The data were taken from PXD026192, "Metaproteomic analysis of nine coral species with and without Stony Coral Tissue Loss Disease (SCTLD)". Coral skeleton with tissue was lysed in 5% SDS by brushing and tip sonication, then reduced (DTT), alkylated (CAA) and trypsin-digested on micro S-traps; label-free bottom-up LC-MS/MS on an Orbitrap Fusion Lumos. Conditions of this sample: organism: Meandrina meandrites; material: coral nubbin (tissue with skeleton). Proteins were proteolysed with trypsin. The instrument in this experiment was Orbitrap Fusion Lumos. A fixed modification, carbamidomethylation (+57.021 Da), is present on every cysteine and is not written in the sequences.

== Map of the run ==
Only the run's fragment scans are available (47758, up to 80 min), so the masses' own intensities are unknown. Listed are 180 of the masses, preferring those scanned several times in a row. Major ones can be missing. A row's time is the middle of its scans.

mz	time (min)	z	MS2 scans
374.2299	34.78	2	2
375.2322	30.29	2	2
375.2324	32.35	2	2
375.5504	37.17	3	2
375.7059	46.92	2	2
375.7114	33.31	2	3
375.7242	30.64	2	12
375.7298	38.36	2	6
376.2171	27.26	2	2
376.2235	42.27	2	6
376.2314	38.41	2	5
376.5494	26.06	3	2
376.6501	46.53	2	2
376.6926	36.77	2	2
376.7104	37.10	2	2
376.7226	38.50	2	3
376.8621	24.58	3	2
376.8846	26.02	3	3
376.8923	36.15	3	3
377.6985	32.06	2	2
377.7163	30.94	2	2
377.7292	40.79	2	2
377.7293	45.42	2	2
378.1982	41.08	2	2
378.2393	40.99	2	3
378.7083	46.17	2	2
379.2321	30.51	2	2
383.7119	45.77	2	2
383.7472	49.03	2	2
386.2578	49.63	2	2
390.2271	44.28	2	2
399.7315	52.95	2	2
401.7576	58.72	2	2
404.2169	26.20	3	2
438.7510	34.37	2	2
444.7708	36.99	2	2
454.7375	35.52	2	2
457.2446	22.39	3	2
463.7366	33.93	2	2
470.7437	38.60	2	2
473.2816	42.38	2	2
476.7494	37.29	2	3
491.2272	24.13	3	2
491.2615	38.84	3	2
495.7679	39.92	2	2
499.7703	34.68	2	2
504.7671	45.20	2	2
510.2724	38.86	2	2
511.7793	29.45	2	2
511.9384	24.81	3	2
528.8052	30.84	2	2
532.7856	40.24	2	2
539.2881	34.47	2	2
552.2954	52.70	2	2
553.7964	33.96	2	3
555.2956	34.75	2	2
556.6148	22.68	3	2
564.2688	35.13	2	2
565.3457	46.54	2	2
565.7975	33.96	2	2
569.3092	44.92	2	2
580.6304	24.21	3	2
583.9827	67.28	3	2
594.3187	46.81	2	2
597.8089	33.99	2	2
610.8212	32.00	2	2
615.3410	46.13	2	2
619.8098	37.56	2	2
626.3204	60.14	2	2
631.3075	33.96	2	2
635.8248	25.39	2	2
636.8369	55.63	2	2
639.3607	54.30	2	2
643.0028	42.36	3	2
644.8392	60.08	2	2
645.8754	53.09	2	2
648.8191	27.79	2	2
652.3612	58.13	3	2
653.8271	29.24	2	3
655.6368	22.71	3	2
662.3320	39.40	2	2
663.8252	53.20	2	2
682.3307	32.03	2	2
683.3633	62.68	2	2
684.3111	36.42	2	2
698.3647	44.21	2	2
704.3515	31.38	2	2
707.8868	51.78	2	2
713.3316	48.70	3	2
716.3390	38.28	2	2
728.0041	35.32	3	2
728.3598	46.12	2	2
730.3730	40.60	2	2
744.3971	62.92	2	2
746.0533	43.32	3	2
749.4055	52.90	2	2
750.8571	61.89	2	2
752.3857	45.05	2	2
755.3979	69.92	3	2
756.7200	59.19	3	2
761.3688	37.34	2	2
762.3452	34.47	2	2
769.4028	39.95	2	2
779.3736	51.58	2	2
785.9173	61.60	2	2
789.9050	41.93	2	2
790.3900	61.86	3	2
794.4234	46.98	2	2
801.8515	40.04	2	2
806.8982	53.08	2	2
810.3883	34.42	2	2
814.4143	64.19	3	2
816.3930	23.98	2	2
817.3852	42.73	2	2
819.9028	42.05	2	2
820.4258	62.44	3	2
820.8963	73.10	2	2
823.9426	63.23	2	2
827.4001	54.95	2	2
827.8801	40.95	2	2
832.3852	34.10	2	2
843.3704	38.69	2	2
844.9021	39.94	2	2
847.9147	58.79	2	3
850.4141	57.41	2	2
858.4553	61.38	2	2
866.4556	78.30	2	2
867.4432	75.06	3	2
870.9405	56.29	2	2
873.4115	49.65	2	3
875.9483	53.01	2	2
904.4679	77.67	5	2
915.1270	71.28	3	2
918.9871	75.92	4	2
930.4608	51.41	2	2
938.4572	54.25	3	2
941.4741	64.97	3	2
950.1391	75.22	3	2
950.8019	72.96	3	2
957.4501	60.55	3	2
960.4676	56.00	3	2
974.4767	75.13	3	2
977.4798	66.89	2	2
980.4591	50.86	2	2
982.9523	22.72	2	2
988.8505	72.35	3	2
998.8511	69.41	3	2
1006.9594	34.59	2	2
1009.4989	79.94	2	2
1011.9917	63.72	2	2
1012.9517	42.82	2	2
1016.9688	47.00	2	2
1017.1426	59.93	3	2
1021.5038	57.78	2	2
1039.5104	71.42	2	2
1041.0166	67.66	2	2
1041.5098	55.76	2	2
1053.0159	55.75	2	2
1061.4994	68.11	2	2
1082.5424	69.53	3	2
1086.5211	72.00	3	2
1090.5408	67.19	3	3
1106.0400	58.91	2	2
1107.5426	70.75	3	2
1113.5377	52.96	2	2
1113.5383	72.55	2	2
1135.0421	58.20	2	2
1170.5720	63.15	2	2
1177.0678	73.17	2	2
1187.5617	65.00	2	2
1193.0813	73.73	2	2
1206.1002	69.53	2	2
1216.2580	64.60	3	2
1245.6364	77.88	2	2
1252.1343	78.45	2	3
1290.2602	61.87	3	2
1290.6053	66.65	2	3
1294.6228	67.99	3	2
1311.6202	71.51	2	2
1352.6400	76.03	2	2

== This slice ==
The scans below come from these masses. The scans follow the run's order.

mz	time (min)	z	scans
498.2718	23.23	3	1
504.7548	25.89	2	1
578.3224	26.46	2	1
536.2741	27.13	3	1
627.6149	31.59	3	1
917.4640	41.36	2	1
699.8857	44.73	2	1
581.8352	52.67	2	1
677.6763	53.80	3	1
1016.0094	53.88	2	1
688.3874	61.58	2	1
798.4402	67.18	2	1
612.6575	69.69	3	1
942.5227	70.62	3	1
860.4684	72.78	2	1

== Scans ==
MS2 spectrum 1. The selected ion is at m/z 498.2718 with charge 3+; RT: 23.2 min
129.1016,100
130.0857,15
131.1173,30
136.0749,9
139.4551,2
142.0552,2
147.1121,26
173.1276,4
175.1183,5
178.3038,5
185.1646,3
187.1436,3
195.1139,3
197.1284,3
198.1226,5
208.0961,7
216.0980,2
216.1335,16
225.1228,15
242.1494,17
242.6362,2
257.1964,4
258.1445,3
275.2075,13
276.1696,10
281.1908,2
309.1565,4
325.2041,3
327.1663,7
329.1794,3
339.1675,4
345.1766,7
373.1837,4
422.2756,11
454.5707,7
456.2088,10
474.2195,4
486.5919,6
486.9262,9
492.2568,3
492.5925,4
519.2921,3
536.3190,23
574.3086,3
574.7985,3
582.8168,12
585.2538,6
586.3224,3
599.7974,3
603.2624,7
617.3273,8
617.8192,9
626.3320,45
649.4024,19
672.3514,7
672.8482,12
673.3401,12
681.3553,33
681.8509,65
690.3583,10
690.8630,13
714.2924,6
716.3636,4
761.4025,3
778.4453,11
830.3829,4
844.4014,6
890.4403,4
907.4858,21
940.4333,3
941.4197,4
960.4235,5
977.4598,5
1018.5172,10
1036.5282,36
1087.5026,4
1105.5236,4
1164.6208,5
Explained peaks: {"147.1121": "y1", "275.2075": "y2", "422.2756": "y3", "536.3190": "y4", "649.4024": "y5", "325.2041": "y5(2+)", "778.4453": "y6", "907.4858": "y7", "1036.5282": "y8", "1164.6208": "y9", "582.8168": "y9(2+)", "626.3320": "y10(2+)", "690.3583": "y11(2+)", "242.1494": "b2", "329.1794": "b3", "586.3224": "b5", "844.4014": "b7", "129.1016": "y1-H2O", "130.0857": "y1-NH3", "257.1964": "y2-H2O", "519.2921": "y4-NH3", "1018.5172": "y8-H2O", "574.3086": "y9-NH3(2+)", "617.3273": "y10-H2O(2+)", "617.8192": "y10-NH3(2+)", "681.3553": "y11-H2O(2+)", "681.8509": "y11-NH3(2+)", "225.1228": "b2-NH3", "492.5925": "precursor-NH3(3+)", "198.1226": "SK-H2O internal", "216.0980": "QS internal", "216.1335": "SK internal", "258.1445": "KE internal", "276.1696": "FK internal", "327.1663": "SKE-H2O internal", "345.1766": "SKE internal", "474.2195": "SKEE internal", "690.8630": "y11(2+) isotope"}
Plausible peptides:
1) LQSKEEELNFKK	99%

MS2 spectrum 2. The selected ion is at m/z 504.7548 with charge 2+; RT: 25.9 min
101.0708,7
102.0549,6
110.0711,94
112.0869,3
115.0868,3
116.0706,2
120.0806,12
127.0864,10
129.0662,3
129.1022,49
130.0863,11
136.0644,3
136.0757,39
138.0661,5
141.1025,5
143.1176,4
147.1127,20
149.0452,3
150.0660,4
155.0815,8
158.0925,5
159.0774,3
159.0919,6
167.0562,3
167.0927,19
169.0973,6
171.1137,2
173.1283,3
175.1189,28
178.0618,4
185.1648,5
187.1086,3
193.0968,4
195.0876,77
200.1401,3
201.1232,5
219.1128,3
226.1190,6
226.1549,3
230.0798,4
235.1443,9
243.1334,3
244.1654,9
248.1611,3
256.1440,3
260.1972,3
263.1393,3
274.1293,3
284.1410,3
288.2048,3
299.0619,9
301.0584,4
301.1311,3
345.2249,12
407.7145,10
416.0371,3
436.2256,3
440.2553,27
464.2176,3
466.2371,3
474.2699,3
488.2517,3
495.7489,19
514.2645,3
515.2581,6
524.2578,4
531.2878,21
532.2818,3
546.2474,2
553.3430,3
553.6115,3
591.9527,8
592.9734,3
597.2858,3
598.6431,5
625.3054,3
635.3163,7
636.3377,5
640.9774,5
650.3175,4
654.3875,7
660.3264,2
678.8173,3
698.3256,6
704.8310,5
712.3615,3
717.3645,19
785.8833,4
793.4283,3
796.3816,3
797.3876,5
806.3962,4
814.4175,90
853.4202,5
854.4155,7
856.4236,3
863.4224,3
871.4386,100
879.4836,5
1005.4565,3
Explained peaks: {"175.1189": "y1", "288.2048": "y2", "345.2249": "y3", "474.2699": "y4", "531.2878": "y5", "717.3645": "y6", "814.4175": "y7", "407.7145": "y7(2+)", "871.4386": "y8", "436.2256": "y8(2+)", "195.0876": "b2", "158.0925": "y1-NH3", "514.2645": "y5-NH3", "797.3876": "y7-NH3", "853.4202": "y8-H2O", "854.4155": "y8-NH3", "274.1293": "b3-H2O", "167.0927": "a2", "495.7489": "precursor-H2O(2+)", "127.0864": "GP-CO internal", "143.1176": "GL-CO internal", "155.0815": "GP internal", "171.1137": "GL internal", "256.1440": "PW-CO internal", "284.1410": "PW internal", "102.0549": "E immonium", "110.0711": "H immonium", "112.0869": "R-NH3 immonium", "159.0919": "W immonium"}
Plausible peptides:
1) HGPWGEGLR	99%

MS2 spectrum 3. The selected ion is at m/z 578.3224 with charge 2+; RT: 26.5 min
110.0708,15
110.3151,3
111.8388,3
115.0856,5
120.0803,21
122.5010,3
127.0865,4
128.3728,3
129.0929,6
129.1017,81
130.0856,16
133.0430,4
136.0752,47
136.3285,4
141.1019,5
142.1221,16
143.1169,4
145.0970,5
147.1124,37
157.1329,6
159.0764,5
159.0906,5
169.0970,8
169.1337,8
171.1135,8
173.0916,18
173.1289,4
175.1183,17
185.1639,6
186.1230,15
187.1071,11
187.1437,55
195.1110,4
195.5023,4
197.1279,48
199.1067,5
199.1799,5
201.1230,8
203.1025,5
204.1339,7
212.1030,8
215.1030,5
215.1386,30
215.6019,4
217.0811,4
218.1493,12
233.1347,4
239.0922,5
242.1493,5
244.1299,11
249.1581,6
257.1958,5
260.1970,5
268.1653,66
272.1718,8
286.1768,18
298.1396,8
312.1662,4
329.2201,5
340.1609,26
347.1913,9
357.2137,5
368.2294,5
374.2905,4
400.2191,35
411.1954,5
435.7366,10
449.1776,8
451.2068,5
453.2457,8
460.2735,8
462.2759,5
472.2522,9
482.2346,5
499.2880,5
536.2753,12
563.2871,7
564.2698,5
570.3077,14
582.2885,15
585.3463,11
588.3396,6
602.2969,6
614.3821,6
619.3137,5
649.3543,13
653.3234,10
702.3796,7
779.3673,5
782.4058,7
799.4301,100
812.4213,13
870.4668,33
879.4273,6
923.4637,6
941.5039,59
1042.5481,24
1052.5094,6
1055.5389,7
Explained peaks: {"147.1124": "y1", "218.1493": "y2", "347.1913": "y3", "460.2735": "y4", "588.3396": "y5", "702.3796": "y6", "799.4301": "y7", "400.2191": "y7(2+)", "870.4668": "y8", "435.7366": "y8(2+)", "941.5039": "y9", "1042.5481": "y10", "215.1386": "b2", "286.1768": "b3", "357.2137": "b4", "129.1017": "y1-H2O", "130.0856": "y1-NH3", "201.1230": "y2-NH3", "782.4058": "y7-NH3", "197.1279": "b2-H2O", "268.1653": "b3-H2O", "187.1437": "a2", "329.2201": "a4", "141.1019": "AP-CO internal", "145.0970": "TA-CO internal", "169.0970": "AP internal", "173.0916": "TA internal", "212.1030": "PN internal", "242.1493": "QI internal", "244.1299": "TAA internal", "340.1609": "PNQ internal", "411.1954": "APNQ internal", "453.2457": "PNQI internal", "582.2885": "PNQIE internal", "653.3234": "PNQIEA internal"}
Plausible peptides:
1) ITAAPNQIEAK	99%

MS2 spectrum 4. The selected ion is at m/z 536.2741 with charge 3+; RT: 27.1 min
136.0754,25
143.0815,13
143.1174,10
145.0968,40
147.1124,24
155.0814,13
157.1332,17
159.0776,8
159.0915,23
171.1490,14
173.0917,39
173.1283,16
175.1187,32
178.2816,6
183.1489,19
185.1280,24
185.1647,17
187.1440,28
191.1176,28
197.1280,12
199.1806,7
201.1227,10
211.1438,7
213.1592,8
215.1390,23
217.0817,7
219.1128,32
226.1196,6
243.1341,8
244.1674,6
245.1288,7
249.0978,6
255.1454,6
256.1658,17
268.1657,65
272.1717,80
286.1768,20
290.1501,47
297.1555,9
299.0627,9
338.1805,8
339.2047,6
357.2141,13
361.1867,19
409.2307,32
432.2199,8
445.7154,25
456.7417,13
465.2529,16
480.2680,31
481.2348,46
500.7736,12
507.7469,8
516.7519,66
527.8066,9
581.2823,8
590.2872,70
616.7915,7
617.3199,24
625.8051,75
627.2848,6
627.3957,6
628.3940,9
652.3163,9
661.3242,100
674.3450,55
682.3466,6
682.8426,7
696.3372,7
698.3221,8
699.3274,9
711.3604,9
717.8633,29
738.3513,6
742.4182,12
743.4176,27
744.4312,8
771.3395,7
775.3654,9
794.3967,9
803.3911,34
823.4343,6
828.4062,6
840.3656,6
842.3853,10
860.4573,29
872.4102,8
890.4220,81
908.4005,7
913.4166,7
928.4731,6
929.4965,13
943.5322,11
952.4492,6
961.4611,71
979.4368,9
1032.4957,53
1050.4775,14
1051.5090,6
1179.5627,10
Explained peaks: {"175.1187": "y1", "272.1717": "y2", "409.2307": "y3", "480.2680": "y4", "674.3450": "y6", "803.3911": "y7", "890.4220": "y8", "445.7154": "y8(2+)", "961.4611": "y9", "481.2348": "y9(2+)", "1032.4957": "y10", "516.7519": "y10(2+)", "1179.5627": "y11", "590.2872": "y11(2+)", "625.8051": "y12(2+)", "661.3242": "y13(2+)", "717.8633": "y14(2+)", "173.0917": "b2", "286.1768": "b3", "357.2141": "b4", "255.1454": "y2-NH3", "872.4102": "y8-H2O", "507.7469": "y10-H2O(2+)", "581.2823": "y11-H2O(2+)", "652.3163": "y13-H2O(2+)", "155.0814": "b2-H2O", "268.1657": "b3-H2O", "339.2047": "b4-H2O", "145.0968": "a2", "143.0815": "AA internal", "157.1332": "IA-CO internal", "159.0776": "AS internal", "185.1280": "IA internal", "187.1440": "TI-CO internal", "191.1176": "AF-CO internal", "197.1280": "TI-H2O internal", "215.1390": "TI internal", "217.0817": "SE internal", "219.1128": "AF internal", "256.1658": "IAA internal", "290.1501": "AAF internal", "361.1867": "AAFA internal"}
Plausible peptides:
1) ATIAAFAASEGHAHPR	99%

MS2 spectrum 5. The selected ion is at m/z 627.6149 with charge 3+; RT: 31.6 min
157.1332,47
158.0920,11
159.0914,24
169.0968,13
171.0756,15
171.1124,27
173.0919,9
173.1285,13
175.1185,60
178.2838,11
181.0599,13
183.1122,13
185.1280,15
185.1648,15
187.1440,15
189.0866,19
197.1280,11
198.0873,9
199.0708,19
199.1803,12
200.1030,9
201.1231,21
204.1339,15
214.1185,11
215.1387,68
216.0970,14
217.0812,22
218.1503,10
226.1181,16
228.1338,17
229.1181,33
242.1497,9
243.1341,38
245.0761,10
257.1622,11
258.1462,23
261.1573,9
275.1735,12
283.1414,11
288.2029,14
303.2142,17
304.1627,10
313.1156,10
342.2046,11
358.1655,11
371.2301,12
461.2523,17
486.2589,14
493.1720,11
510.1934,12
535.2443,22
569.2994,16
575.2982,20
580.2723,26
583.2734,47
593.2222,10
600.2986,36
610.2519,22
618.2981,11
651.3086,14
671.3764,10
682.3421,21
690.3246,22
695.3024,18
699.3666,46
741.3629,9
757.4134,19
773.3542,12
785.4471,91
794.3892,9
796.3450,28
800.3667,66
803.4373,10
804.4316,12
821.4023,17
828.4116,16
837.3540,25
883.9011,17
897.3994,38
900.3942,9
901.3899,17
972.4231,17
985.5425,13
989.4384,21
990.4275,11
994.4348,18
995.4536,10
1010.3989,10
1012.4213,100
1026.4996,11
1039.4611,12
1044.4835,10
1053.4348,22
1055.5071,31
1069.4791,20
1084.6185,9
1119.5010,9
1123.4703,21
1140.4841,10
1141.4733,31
Explained peaks: {"275.1735": "y2", "461.2523": "y3", "575.2982": "y4", "690.3246": "y5", "837.3540": "y6", "1053.4348": "y8", "371.2301": "b3", "486.2589": "b4", "600.2986": "b5", "699.3666": "b6", "828.4116": "b7", "1044.4835": "b9", "257.1622": "y2-H2O", "258.1462": "y2-NH3", "989.4384": "y8-CH4SO", "583.2734": "b5-NH3", "682.3421": "b6-NH3", "671.3764": "a6", "159.0914": "W immonium"}
Plausible peptides:
1) KLEDNVESEM[+15.9949]DNWQK	99%

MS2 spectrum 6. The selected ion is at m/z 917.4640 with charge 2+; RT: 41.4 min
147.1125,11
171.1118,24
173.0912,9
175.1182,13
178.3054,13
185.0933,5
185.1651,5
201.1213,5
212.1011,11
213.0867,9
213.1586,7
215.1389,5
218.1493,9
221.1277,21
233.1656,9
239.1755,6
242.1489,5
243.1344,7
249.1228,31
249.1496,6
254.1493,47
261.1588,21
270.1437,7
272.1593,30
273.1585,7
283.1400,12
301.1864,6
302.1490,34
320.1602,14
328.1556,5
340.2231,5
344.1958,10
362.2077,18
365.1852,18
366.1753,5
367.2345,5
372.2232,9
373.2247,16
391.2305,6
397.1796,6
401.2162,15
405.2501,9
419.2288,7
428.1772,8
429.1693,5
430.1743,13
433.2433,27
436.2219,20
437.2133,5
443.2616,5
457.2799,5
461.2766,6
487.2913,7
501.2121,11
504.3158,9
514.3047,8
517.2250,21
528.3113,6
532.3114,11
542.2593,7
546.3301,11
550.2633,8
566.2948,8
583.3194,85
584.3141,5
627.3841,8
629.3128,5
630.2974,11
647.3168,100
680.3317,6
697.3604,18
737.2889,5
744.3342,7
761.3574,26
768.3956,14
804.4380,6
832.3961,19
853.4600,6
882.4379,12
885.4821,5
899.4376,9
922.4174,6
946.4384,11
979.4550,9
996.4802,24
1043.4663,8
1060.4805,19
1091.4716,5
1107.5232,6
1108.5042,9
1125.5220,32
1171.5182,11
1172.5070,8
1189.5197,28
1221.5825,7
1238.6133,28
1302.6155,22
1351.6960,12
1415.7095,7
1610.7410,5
Explained peaks: none
Plausible peptides: no reliable match

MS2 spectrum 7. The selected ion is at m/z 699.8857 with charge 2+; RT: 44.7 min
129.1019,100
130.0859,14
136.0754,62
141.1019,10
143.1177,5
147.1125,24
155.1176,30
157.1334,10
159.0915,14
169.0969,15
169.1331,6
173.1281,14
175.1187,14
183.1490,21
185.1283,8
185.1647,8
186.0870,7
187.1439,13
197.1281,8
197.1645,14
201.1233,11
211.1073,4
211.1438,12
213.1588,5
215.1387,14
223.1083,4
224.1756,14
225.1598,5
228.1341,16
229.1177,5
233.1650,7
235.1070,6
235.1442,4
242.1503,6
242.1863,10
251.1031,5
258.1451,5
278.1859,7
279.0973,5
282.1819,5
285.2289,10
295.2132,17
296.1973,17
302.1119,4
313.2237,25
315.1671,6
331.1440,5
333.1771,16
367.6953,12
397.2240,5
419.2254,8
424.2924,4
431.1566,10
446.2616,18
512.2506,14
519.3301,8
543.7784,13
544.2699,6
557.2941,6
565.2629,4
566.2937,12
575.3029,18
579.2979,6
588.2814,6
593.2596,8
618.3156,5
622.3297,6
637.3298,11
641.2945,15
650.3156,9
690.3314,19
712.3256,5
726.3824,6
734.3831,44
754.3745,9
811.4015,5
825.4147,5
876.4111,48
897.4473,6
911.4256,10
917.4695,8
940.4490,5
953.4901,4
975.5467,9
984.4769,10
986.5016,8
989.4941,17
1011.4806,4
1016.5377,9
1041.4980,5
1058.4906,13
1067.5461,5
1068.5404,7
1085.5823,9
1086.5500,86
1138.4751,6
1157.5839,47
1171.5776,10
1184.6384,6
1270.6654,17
Explained peaks: {"147.1125": "y1", "333.1771": "y3", "446.2616": "y4", "575.3029": "y5", "690.3314": "y6", "876.4111": "y7", "989.4941": "y8", "1086.5500": "y9", "543.7784": "y9(2+)", "1157.5839": "y10", "579.2979": "y10(2+)", "1270.6654": "y11", "242.1863": "b2", "313.2237": "b3", "129.1019": "y1-H2O", "130.0859": "y1-NH3", "258.1451": "y2-H2O", "315.1671": "y3-H2O", "557.2941": "y5-H2O", "1068.5404": "y9-H2O", "224.1756": "b2-H2O", "225.1598": "b2-NH3", "295.2132": "b3-H2O", "296.1973": "b3-NH3", "618.3156": "b11-NH3(2+)", "285.2289": "a3", "282.1819": "LAP internal", "397.2240": "PIW internal", "431.1566": "WDE internal", "512.2506": "PIWD internal", "641.2945": "PIWDE internal", "754.3745": "PIWDEL internal", "159.0915": "W immonium"}
Plausible peptides:
1) KLAPIWDELGEK	99%

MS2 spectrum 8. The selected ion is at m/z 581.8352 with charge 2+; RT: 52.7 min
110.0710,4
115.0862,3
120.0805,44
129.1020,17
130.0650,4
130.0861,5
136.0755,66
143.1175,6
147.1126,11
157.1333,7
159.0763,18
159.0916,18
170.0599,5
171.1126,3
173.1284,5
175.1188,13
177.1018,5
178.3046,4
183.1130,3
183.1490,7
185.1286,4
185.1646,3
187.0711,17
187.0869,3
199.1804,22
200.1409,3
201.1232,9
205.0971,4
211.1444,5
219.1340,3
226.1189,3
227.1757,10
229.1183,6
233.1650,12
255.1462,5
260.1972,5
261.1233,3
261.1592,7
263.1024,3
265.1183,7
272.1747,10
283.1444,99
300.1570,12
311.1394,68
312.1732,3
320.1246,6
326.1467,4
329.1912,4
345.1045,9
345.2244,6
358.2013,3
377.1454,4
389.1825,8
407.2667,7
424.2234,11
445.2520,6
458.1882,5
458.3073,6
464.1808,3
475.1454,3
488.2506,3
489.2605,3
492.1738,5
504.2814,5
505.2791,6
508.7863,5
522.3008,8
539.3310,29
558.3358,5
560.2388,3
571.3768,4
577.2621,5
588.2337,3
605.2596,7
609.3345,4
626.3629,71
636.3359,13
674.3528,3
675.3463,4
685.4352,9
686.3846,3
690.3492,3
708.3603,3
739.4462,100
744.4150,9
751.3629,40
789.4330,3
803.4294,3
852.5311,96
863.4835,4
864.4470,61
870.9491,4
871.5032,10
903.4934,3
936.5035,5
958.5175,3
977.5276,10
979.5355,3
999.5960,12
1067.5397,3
Explained peaks: {"175.1188": "y1", "272.1747": "y2", "329.1912": "y3", "539.3310": "y5", "626.3629": "y6", "739.4462": "y7", "852.5311": "y8", "999.5960": "y9", "311.1394": "b2", "424.2234": "b3", "255.1462": "y2-NH3", "522.3008": "y5-NH3", "609.3345": "y6-NH3", "283.1444": "a2", "143.1175": "LG-CO internal", "171.1126": "LG internal", "173.1284": "IS-CO internal", "183.1130": "IS-H2O internal", "183.1490": "PL-CO internal", "199.1804": "II-CO internal", "201.1232": "IS internal", "211.1444": "PL internal", "227.1757": "II internal", "233.1650": "FI-CO internal", "261.1592": "FI internal", "120.0805": "F immonium", "136.0755": "Y immonium"}
Plausible peptides:
1) YFIISPLGPR	99%

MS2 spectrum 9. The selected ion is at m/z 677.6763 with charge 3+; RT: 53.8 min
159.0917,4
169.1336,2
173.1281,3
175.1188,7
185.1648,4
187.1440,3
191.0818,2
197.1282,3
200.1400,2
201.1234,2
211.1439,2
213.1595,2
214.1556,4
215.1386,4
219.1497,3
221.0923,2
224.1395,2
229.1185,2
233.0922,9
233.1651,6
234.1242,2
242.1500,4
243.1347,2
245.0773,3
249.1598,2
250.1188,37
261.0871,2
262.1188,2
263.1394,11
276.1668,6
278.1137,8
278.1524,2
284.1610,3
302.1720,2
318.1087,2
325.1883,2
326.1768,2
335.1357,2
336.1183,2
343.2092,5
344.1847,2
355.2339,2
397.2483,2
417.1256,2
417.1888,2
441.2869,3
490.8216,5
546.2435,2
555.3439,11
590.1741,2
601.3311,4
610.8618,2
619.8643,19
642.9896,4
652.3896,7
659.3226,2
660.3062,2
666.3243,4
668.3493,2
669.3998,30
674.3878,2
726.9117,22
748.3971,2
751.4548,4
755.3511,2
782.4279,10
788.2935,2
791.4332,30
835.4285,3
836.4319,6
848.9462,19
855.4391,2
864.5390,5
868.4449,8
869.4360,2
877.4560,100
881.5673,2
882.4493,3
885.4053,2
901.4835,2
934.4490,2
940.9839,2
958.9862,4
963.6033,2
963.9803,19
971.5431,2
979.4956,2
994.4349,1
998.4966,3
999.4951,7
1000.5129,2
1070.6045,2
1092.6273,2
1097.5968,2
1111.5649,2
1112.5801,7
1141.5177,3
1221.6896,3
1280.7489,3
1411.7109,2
Explained peaks: none
Plausible peptides: unassigned

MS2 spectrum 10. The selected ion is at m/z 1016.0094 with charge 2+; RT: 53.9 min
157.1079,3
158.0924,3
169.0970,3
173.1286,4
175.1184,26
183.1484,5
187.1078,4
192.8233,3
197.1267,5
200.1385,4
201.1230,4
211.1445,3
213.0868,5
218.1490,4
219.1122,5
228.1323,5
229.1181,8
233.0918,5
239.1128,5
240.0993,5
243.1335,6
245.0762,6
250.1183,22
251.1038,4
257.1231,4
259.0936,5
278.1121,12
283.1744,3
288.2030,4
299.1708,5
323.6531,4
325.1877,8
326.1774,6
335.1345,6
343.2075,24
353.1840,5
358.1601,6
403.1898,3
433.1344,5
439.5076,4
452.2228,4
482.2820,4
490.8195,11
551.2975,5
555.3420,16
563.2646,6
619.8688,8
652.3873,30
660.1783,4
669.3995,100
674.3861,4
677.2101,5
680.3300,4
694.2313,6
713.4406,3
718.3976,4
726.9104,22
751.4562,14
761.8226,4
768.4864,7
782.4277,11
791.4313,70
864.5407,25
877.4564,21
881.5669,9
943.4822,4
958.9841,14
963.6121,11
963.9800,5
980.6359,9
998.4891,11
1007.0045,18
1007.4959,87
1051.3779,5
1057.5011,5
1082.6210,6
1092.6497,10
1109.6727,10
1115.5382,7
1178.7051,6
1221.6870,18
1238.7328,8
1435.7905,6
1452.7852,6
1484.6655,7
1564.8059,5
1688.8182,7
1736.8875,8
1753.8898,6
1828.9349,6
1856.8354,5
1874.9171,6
Explained peaks: none
Plausible peptides: none found

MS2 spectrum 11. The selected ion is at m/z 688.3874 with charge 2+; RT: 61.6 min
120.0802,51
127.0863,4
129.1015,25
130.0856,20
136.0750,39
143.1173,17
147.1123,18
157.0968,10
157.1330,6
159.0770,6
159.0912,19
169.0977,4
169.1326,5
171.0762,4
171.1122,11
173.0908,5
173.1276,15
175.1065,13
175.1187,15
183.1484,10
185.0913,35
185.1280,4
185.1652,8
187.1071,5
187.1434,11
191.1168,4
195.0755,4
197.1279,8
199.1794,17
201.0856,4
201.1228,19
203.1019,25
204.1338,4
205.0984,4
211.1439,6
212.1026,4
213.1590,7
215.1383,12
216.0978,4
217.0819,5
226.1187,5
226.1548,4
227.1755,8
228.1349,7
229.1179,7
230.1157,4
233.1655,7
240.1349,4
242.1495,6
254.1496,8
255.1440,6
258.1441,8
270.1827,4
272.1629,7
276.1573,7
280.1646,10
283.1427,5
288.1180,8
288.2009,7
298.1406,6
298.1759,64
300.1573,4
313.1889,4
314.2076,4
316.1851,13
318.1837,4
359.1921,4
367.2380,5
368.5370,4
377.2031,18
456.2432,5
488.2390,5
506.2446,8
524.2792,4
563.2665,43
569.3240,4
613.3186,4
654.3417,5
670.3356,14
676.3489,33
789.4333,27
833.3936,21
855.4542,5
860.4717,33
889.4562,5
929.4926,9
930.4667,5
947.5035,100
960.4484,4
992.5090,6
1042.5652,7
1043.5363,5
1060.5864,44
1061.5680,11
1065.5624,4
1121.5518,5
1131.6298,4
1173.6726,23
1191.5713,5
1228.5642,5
Explained peaks: {"147.1123": "y1", "276.1573": "y2", "377.2031": "y3", "506.2446": "y4", "563.2665": "y5", "676.3489": "y6", "789.4333": "y7", "860.4717": "y8", "947.5035": "y9", "1060.5864": "y10", "1173.6726": "y11", "203.1019": "b2", "316.1851": "b3", "129.1015": "y1-H2O", "130.0856": "y1-NH3", "258.1441": "y2-H2O", "359.1921": "y3-H2O", "488.2390": "y4-H2O", "929.4926": "y9-H2O", "930.4667": "y9-NH3", "185.0913": "b2-H2O", "298.1759": "b3-H2O", "569.3240": "b6-H2O", "175.1065": "a2", "143.1173": "LG-CO internal", "157.1330": "AL-CO internal", "159.0770": "SA internal", "171.1122": "LG internal", "173.1276": "LS-CO internal", "185.1280": "AL internal", "187.1434": "TL-CO internal", "197.1279": "TL-H2O internal", "199.1794": "LL-CO internal", "201.1228": "LS internal", "215.1383": "TL internal", "227.1755": "LL internal", "288.1180": "GET internal", "300.1573": "LGE internal", "314.2076": "LLS internal"}
Plausible peptides:
1) TTLLSALLGETEK	99%

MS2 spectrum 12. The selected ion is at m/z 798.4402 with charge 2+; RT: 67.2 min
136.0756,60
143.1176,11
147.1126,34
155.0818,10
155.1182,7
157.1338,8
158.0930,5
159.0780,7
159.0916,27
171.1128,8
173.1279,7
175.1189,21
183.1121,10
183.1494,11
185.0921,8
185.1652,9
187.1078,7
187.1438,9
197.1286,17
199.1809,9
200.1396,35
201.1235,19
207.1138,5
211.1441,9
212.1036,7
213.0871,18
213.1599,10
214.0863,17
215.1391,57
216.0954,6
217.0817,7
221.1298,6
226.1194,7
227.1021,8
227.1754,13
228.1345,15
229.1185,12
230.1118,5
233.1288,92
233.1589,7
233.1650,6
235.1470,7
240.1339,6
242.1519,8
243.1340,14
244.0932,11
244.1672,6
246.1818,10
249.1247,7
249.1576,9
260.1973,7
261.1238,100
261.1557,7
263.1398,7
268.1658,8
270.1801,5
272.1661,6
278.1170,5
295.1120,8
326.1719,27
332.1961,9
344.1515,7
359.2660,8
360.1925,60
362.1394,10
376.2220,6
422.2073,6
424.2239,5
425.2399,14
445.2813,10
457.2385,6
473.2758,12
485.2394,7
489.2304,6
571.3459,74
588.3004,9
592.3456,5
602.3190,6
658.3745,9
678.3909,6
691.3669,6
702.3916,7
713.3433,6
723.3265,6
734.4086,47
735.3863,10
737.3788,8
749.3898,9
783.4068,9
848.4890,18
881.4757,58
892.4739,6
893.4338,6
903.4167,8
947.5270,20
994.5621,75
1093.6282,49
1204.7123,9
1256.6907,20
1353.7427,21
Explained peaks: {"147.1126": "y1", "246.1818": "y2", "359.2660": "y3", "571.3459": "y5", "734.4086": "y6", "881.4757": "y7", "994.5621": "y8", "1093.6282": "y9", "1256.6907": "y10", "1353.7427": "y11", "243.1340": "b2", "602.3190": "b5", "485.2394": "b4-H2O", "215.1391": "a2", "326.1719": "PDL internal", "360.1925": "PYV internal", "376.2220": "YVL internal", "424.2239": "LFY internal", "425.2399": "PDLV internal", "473.2758": "IPYV internal", "783.4068": "PYVLFY internal", "136.0756": "Y immonium"}
Plausible peptides:
1) EIPYVLFYPDLVK	99%

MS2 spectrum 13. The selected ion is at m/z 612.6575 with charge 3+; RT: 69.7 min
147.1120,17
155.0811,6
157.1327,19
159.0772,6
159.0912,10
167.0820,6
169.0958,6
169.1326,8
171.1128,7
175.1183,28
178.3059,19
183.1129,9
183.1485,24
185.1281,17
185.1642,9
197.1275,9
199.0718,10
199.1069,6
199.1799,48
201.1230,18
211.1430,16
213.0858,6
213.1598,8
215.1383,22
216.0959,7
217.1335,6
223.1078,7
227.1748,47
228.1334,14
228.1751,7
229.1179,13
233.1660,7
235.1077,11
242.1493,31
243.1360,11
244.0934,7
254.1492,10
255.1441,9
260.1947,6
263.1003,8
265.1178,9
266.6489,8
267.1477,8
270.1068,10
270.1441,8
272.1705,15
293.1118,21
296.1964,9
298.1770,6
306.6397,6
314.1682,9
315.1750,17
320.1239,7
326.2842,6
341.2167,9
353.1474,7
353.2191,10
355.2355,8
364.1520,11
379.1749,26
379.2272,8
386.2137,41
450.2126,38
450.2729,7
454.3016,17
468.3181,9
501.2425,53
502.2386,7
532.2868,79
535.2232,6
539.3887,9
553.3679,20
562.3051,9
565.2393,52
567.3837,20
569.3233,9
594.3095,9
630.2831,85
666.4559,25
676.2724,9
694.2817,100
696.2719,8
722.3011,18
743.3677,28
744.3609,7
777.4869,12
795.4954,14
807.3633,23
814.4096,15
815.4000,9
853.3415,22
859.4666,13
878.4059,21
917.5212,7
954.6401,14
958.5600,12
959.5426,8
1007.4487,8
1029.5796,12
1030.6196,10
Explained peaks: {"175.1183": "y1", "379.1749": "y3", "450.2126": "y4", "565.2393": "y5", "694.2817": "y6", "807.3633": "y7", "878.4059": "y8", "1007.4487": "y9", "227.1748": "b2", "468.3181": "b4", "567.3837": "b5", "666.4559": "b6", "958.5600": "b8", "315.1750": "y3-CH4SO", "386.2137": "y4-CH4SO", "501.2425": "y5-CH4SO", "630.2831": "y6-CH4SO", "676.2724": "y6-H2O", "743.3677": "y7-CH4SO", "814.4096": "y8-CH4SO", "199.1799": "a2", "539.3887": "a5", "244.0934": "DAG internal", "314.1682": "EAI internal", "341.2167": "LQV internal", "355.2355": "LLQ internal", "364.1520": "YEA internal", "454.3016": "LLQV internal"}
Plausible peptides:
1) ILLQVVYEAIEDAGM[+15.9949]R	50%
2) IILQVVYEAIEDAGM[+15.9949]R	50%

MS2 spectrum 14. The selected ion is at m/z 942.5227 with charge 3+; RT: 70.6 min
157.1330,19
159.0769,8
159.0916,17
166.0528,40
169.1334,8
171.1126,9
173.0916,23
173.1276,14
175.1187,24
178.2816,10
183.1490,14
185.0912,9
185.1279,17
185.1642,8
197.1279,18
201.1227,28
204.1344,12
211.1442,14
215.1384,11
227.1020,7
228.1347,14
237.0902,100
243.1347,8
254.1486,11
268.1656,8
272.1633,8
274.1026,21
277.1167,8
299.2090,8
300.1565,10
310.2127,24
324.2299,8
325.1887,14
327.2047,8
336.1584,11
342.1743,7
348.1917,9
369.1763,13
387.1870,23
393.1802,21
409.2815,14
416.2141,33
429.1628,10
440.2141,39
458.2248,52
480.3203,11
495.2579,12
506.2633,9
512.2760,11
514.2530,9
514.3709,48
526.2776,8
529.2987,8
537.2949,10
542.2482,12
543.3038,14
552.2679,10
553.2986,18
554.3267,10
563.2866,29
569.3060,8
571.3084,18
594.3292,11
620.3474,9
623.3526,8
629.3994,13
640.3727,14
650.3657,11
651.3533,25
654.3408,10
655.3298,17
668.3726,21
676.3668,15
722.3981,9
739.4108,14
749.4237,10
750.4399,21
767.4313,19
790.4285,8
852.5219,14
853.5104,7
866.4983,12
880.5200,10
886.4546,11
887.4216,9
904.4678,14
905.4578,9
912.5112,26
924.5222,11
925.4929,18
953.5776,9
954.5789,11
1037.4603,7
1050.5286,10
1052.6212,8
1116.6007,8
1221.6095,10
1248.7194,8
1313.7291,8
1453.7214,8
Explained peaks: {"204.1344": "y2", "416.2141": "y4", "529.2987": "y5", "852.5219": "y8", "953.5776": "y9", "1052.6212": "y10", "201.1227": "b2", "348.1917": "b3", "1313.7291": "b12", "886.4546": "b16(2+)", "512.2760": "y5-NH3", "904.4678": "y16-H2O(2+)", "173.1276": "a2", "159.0916": "W immonium", "954.5789": "y9 isotope"}
Plausible peptides:
1) TVFAAAKVPIEWEEVTVTPILLPDGK at M+2	65%

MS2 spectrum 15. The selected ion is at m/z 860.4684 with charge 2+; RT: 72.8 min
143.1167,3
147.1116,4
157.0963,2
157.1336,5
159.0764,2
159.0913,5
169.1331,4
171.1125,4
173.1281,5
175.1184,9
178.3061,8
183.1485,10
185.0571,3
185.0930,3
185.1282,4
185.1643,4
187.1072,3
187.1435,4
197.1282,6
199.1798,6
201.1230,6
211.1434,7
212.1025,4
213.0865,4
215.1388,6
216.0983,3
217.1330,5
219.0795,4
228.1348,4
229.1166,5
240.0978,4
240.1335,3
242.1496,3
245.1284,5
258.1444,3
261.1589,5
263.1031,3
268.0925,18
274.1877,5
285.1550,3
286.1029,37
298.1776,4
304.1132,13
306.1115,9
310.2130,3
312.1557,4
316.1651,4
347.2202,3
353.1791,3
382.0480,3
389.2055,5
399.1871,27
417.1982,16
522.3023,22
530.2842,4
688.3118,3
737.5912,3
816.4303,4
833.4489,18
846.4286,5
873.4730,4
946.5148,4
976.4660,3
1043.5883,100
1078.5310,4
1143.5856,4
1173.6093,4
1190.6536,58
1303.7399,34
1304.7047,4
Explained peaks: {"175.1184": "y1", "522.3023": "y4", "833.4489": "y7", "1043.5883": "y9", "1190.6536": "y10", "1303.7399": "y11", "304.1132": "b3", "417.1982": "b4", "530.2842": "b5", "816.4303": "y7-NH3", "185.0571": "b2-H2O", "286.1029": "b3-H2O", "399.1871": "b4-H2O", "389.2055": "a4", "169.1331": "PV-CO internal", "173.1281": "LS-CO internal", "183.1485": "PL-CO internal", "187.1435": "TI-CO internal", "197.1282": "PV internal", "201.1230": "LS internal", "211.1434": "PL internal", "215.1388": "TI internal", "217.1330": "FP-CO internal", "245.1284": "FP internal", "261.1589": "IF internal", "263.1031": "DF internal", "310.2130": "LPV internal", "312.1557": "PVD internal"}
Plausible peptides:
1) N[+0.9840]STIIFPLPVDFLSR	98%

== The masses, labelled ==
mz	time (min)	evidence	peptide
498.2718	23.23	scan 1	LQSKEEELNFKK
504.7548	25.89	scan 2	HGPWGEGLR
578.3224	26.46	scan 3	ITAAPNQIEAK
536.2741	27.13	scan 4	ATIAAFAASEGHAHPR
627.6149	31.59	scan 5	KLEDNVESEM[+15.9949]DNWQK
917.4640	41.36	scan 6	unassigned
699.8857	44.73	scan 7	KLAPIWDELGEK
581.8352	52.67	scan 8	YFIISPLGPR
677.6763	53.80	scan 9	unassigned
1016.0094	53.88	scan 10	unassigned
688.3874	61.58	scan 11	TTLLSALLGETEK
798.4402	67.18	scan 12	EIPYVLFYPDLVK
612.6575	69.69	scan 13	ILLQVVYEAIEDAGM[+15.9949]R (I or L uncertain)
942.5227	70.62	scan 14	TVFAAAKVPIEWEEVTVTPILLPDGK at M+2 (uncertain)
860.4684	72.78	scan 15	N[+0.9840]STIIFPLPVDFLSR